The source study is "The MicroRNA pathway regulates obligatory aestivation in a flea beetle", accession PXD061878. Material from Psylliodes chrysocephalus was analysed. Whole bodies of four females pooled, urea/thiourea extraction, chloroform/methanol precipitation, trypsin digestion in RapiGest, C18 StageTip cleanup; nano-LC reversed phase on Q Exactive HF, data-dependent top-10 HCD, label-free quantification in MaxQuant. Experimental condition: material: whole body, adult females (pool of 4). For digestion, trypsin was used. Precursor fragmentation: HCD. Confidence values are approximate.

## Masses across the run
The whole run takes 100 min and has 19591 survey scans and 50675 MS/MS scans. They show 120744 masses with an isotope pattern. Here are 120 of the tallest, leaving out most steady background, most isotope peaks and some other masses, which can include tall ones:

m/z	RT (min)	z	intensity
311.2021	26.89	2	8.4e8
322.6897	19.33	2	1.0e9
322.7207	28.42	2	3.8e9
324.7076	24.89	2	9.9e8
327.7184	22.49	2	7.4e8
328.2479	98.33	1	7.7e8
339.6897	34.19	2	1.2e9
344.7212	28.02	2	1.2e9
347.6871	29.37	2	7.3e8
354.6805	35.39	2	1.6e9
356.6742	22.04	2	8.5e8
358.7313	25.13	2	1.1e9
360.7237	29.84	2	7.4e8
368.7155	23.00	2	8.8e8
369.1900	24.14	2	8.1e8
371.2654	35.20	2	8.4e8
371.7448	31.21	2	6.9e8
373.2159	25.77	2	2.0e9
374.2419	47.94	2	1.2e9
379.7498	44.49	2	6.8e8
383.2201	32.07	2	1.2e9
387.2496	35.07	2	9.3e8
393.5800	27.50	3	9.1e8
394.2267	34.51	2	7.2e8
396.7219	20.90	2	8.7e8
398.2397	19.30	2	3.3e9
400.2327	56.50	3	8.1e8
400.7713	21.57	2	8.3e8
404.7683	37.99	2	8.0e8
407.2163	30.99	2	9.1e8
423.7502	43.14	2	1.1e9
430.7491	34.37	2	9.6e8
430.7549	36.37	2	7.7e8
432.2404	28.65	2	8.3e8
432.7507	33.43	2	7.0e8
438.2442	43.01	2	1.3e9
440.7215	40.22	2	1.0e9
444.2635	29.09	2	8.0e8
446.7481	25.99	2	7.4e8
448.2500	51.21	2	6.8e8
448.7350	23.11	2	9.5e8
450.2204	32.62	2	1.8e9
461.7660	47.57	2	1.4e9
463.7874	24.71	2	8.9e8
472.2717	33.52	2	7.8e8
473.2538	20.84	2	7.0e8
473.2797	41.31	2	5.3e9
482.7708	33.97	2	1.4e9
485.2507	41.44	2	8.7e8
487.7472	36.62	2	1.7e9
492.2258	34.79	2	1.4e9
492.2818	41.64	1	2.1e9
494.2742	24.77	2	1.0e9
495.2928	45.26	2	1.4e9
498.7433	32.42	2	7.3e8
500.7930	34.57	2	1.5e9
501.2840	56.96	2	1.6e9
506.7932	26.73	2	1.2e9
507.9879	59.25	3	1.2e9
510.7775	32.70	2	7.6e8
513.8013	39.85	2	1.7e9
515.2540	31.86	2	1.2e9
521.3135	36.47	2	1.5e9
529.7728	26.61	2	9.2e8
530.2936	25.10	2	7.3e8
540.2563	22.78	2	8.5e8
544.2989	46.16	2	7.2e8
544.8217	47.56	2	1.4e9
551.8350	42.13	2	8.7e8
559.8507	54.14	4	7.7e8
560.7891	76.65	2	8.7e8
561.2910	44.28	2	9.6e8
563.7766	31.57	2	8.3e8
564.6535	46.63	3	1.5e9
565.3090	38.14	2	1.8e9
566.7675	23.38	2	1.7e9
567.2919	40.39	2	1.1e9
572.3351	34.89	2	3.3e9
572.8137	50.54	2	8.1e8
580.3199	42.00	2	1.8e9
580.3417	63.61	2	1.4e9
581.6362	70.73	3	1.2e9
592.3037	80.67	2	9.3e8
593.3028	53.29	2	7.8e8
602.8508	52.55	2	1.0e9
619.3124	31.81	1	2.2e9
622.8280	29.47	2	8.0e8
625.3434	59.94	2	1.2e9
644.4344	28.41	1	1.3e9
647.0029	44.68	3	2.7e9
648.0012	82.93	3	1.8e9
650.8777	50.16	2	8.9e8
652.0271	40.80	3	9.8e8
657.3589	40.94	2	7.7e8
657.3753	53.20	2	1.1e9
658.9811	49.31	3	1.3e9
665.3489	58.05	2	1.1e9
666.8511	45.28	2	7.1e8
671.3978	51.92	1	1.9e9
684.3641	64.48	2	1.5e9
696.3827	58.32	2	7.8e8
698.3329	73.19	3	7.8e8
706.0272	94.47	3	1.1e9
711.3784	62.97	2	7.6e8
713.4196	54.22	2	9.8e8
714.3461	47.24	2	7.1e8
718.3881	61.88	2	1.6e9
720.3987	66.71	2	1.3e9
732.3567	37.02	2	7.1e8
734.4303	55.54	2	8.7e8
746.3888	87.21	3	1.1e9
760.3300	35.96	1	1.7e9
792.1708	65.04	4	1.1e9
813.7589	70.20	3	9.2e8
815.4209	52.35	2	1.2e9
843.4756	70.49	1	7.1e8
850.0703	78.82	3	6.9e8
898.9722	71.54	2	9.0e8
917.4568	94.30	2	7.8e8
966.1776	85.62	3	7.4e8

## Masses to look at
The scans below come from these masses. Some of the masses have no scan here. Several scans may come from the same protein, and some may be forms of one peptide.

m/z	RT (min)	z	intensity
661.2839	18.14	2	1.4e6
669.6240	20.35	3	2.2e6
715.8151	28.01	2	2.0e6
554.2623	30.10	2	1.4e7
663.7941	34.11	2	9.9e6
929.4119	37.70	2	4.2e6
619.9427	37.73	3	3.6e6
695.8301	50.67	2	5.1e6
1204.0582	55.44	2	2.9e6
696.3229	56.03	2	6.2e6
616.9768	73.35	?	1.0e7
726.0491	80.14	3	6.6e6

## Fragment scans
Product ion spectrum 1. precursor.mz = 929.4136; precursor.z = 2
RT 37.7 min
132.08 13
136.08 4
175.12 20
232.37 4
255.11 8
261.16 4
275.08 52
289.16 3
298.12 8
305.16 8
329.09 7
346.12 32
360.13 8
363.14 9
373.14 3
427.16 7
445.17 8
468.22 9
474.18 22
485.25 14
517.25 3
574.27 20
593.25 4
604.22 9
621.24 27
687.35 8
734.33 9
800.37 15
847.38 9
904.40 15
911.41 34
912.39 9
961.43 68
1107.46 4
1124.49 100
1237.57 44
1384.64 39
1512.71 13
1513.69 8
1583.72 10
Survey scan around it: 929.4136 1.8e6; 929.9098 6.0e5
Fragment ions:
immonium Y	136.08
y1	175.12
int FI	261.16
b2	275.08
y2	289.16
b3-NH3	329.09
b3	346.12
int C[Carbamidomethyl]AQ	360.13
b4	474.18
y4	517.25
y5	574.27
a5	593.25
b5-NH3	604.22
b5	621.24
y6	687.35
b6	734.33
y7	847.38
y8	904.40
y9	961.43
y10-NH3	1107.46
y10	1124.49
y11	1237.57
y12	1384.64
y13	1512.71
First choice: NC[Carbamidomethyl]AQFIYGGC[Carbamidomethyl]LGNNNR [confident, 99%]
Protein: Papilin (PSYICH_LOCUS11658, A0A9P0D704)

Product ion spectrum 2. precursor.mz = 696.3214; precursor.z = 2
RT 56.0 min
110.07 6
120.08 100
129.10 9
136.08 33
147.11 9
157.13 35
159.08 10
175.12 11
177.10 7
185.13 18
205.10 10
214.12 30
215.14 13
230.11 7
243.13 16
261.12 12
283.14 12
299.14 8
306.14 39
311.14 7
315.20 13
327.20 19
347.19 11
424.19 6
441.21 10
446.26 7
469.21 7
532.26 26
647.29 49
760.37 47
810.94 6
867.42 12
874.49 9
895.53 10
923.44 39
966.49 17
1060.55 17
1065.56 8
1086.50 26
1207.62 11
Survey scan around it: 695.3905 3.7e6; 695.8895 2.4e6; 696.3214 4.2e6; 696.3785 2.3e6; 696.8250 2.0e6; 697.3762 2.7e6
Fragment ions:
immonium F	120.08
immonium Y	136.08
b2	159.08
y1	175.12
int GF-CO	177.10
int GF	205.10
int FY-CO	283.14
b3	306.14
int FY	311.14
a4	441.21
b4	469.21
y4	532.26
y5	647.29
y6	760.37
y7	923.44
y8	1086.50
First choice: TGFYYLN[Deamidated]GNWR [confident, 99%]
Protein: Papilin (PSYICH_LOCUS11658, A0A9P0D704)

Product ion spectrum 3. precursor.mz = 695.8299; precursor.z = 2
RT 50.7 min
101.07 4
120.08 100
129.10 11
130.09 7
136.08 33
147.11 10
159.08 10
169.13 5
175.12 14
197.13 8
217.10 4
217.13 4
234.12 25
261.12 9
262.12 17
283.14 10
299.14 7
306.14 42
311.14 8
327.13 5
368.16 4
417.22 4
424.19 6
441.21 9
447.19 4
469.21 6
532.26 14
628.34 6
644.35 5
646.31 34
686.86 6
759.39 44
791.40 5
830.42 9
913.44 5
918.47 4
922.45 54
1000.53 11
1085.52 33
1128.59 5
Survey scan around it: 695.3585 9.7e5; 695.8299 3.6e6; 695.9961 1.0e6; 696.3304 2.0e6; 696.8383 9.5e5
Against scan 2, the neutral mass is about 0.98 Da lighter. The peaks in common include that scan's b2, b3, b4, y1 and y4. Moved by the same mass: scan 2's y5 to 646.31, y6 to 759.39, y7 to 922.45, y8 to 1085.52.
Fragment ions:
immonium F	120.08
immonium Y	136.08
b2	159.08
y1	175.12
int FY-CO	283.14
int YY-CO	299.14
b3	306.14
int FY	311.14
int YY	327.13
int GFY	368.16
a4	441.21
b4	469.21
y4	532.26
y5	646.31
y6	759.39
y7	922.45
y8	1085.52
First choice: TGFYYLNGNWR [confident, 99%]
Protein: Papilin (PSYICH_LOCUS11658, A0A9P0D704)

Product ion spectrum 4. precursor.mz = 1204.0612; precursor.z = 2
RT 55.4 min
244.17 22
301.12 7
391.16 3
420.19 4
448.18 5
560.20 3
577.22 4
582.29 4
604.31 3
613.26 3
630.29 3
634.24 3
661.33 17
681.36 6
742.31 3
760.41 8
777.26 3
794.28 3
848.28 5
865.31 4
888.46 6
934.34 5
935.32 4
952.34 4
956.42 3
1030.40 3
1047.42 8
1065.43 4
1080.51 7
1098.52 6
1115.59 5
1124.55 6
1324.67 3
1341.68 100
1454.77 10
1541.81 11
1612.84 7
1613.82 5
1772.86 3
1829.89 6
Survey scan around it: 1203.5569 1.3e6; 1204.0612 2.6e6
Fragment ions:
y2	244.17
b3	301.12
int ENF	391.16
a4	420.19
b4	448.18
b5-NH3	560.20
b5	577.22
y5	604.31
b6	634.24
y6	661.33
int PENLQV	681.36
y7	760.41
b7-NH3	777.26
b7	794.28
b8-NH3	848.28
b8	865.31
y8	888.46
b9-H2O	934.34
b9-NH3	935.32
b9	952.34
b10-H2O	1047.42
b10	1065.43
y10	1115.59
y12-NH3	1324.67
y12	1341.68
y13	1454.77
y14	1541.81
y15	1612.84
y16	1772.86
y17	1829.89
First choice: GENFEGC[Carbamidomethyl]ASIPENLQVGC[Carbamidomethyl]SIPK picked at isotope +1 [confident, 99%]
Protein: Papilin (PSYICH_LOCUS11658, A0A9P0D704)

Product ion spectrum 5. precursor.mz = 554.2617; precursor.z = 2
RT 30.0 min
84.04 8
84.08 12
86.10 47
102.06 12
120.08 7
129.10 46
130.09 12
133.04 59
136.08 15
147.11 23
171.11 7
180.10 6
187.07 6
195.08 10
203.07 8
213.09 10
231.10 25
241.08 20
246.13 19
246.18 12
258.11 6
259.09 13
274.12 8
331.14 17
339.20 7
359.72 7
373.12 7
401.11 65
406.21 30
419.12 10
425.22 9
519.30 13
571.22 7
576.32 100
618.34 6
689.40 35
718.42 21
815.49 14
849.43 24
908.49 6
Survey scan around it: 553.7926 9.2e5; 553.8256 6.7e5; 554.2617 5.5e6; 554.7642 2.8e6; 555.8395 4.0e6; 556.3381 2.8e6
Fragment ions:
immonium E-H2O	84.04
immonium K-NH3	84.08
immonium L/I	86.10
a1	102.06
y1-H2O	129.10
y1-NH3	130.09
immonium C(cam)	133.04
y1	147.11
int LG	171.11
a2	231.10
b2-H2O	241.08
int C[Carbamidomethyl]L-CO	246.13
y2	246.18
b2	259.09
int C[Carbamidomethyl]L	274.12
int C[Carbamidomethyl]LG	331.14
b3-H2O	401.11
y3	406.21
b3	419.12
y7 2+	425.22
y4	519.30
b5-H2O	571.22
y5	576.32
y6	689.40
y7	849.43
First choice: EEC[Carbamidomethyl]LGLC[Carbamidomethyl]VK [confident, 99%]
Protein: Papilin (PSYICH_LOCUS11658, A0A9P0D704)

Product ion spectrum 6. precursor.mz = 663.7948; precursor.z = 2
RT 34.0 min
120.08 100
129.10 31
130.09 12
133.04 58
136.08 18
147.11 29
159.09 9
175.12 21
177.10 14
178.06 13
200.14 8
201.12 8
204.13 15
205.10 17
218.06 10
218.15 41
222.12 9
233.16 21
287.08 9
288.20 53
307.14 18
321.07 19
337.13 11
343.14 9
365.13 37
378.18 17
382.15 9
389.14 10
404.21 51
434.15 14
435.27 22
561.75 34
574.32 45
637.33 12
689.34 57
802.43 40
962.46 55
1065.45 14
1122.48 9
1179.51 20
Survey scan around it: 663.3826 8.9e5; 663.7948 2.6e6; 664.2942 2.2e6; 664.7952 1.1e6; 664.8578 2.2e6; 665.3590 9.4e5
Fragment ions:
immonium F	120.08
y1-H2O	129.10
y1-NH3	130.09
immonium C(cam)	133.04
y1	147.11
a2	177.10
y2-H2O	200.14
y2-NH3	201.12
b2	205.10
int GC[Carbamidomethyl]	218.06
y2	218.15
int C[Carbamidomethyl]C[Carbamidomethyl]	321.07
a3	337.13
b3	365.13
y4	404.21
y10 2+	561.75
y6	574.32
y7	689.34
y8	802.43
y9	962.46
y10	1122.48
y11	1179.51
First choice: FGC[Carbamidomethyl]C[Carbamidomethyl]LDGIGEAK [confident, 99%]
Protein: Papilin (PSYICH_LOCUS11658, A0A9P0D704)

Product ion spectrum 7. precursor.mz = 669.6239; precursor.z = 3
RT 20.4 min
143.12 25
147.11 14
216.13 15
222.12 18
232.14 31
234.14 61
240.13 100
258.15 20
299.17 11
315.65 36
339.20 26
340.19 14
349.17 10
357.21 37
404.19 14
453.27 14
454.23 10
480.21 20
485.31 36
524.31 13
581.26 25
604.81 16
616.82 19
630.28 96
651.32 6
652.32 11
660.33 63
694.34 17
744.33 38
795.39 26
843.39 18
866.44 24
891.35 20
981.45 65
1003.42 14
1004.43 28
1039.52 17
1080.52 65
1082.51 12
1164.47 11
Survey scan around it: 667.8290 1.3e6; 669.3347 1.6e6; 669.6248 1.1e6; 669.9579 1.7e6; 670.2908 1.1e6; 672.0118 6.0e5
Fragment ions:
b2	216.13
y2	232.14
y6 2+	315.65
y4	404.19
y6	630.28
y7	744.33
y8	843.39
b7	891.35
y9	1003.42
b8	1004.43
b9	1164.47
First choice: SKEEC[Carbamidomethyl]EQIC[Carbamidomethyl]VNPEGDGR [confident, 99%]
Protein: Papilin (PSYICH_LOCUS11658, A0A9P0D704)
Probably co-isolated: EKVDATLTMDSK [z=2] - y1 147.11, y2 234.14, b2 258.15, y3 349.17, b3 357.21, y4 480.21, y5 581.26, y6 694.34, y7 795.39, y9 981.45, y10 1080.52

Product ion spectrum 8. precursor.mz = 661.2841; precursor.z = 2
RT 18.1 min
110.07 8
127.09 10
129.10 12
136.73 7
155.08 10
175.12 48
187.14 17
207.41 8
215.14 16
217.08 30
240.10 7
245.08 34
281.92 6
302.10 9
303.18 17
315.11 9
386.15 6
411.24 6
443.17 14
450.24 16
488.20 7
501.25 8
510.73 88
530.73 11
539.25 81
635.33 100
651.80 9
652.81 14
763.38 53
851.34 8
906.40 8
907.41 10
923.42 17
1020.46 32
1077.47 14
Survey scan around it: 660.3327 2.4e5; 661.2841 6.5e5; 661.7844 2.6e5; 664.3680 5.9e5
Fragment ions:
int GP-CO	127.09
int GP	155.08
y1	175.12
a2	217.08
b2	245.08
b3	302.10
y2	303.18
int GPC[Carbamidomethyl]	315.11
int PC[Carbamidomethyl]Q	386.15
int GPC[Carbamidomethyl]Q	443.17
y3	450.24
y8 2+	510.73
y9-NH3 2+	530.73
y9 2+	539.25
y5	635.33
y6	763.38
y7	923.42
y8	1020.46
y9	1077.47
First choice: DEGPC[Carbamidomethyl]QGQFQR [confident, 99%]
Protein: Papilin (PSYICH_LOCUS11658, A0A9P0D704)

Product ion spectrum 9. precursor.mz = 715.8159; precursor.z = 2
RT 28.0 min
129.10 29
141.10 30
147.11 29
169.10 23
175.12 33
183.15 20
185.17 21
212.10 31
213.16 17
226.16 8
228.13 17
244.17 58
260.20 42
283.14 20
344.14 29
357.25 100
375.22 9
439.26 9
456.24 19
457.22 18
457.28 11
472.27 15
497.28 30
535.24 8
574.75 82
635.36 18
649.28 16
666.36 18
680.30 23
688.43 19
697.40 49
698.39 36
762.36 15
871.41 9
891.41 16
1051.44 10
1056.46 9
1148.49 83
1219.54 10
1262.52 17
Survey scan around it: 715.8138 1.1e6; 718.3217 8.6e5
Fragment ions:
y1-H2O	129.10
a2	141.10
y1	147.11
b2	169.10
int PN	212.10
y2-H2O	226.16
int LN	228.13
y2	244.17
b3	283.14
y4	535.24
y9 2+	574.75
y5	649.28
y11 2+	680.30
y6	762.36
y7	891.41
y8	1051.44
y9	1148.49
y10	1262.52
First choice: APNPC[Carbamidomethyl]ELNC[Carbamidomethyl]MPK [confident, 99%]
Protein: Papilin (PSYICH_LOCUS11658, A0A9P0D704)

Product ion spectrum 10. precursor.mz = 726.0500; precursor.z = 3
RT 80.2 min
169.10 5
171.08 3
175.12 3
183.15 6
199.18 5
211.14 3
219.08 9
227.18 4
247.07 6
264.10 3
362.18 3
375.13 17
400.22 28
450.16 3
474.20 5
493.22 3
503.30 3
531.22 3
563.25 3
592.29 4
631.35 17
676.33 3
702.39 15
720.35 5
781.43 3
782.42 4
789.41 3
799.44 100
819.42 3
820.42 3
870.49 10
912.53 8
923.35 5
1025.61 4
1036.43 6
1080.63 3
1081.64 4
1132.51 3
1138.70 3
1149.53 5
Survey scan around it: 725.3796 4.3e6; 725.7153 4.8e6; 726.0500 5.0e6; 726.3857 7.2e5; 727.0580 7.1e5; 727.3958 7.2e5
Fragment ions:
int PA	169.10
y1	175.12
int IP-CO	183.15
int IL-CO	199.18
int IP	211.14
a2	219.08
int IL	227.18
b2	247.07
b3	375.13
y8 2+	400.22
int GYND	450.16
b4	474.20
y4	503.30
b5	531.22
y6	631.35
y7	702.39
y8-H2O	781.43
y8-NH3	782.42
y8	799.44
y9	912.53
b8	923.35
y10	1025.61
b9	1036.43
b10-NH3	1132.51
y11	1138.70
b10	1149.53
First choice: DMQVGYNDILLIPAGATNIR picked at isotope +2 [confident, 99%]
Protein: Papilin (PSYICH_LOCUS11658, A0A9P0D704)

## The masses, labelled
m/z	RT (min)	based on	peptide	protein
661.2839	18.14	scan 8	DEGPC[Carbamidomethyl]QGQFQR	Papilin (A0A9P0D704)
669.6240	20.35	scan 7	SKEEC[Carbamidomethyl]EQIC[Carbamidomethyl]VNPEGDGR	Papilin (A0A9P0D704)
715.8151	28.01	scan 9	APNPC[Carbamidomethyl]ELNC[Carbamidomethyl]MPK	Papilin (A0A9P0D704)
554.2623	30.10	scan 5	EEC[Carbamidomethyl]LGLC[Carbamidomethyl]VK	Papilin (A0A9P0D704)
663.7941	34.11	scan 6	FGC[Carbamidomethyl]C[Carbamidomethyl]LDGIGEAK	Papilin (A0A9P0D704)
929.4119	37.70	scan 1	NC[Carbamidomethyl]AQFIYGGC[Carbamidomethyl]LGNNNR	Papilin (A0A9P0D704)
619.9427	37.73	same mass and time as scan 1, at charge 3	NC[Carbamidomethyl]AQFIYGGC[Carbamidomethyl]LGNNNR	Papilin (A0A9P0D704)
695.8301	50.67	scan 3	TGFYYLNGNWR	Papilin (A0A9P0D704)
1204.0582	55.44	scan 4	GENFEGC[Carbamidomethyl]ASIPENLQVGC[Carbamidomethyl]SIPK picked at isotope +1	Papilin (A0A9P0D704)
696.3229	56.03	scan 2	TGFYYLN[Deamidated]GNWR	Papilin (A0A9P0D704)
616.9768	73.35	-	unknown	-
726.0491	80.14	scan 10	DMQVGYNDILLIPAGATNIR picked at isotope +2	Papilin (A0A9P0D704)

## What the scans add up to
- Scans 1, 2, 3, 4, 5, 6, 7, 8, 9 and 10: 9 peptides of Papilin (PSYICH_LOCUS11658, A0A9P0D704). These scans cover residues 182-193, 263-282, 299-309, 1623-1656, 1694-1710, 1735-1750, 1755-1763 and 1775-1785 of its 2867 residues.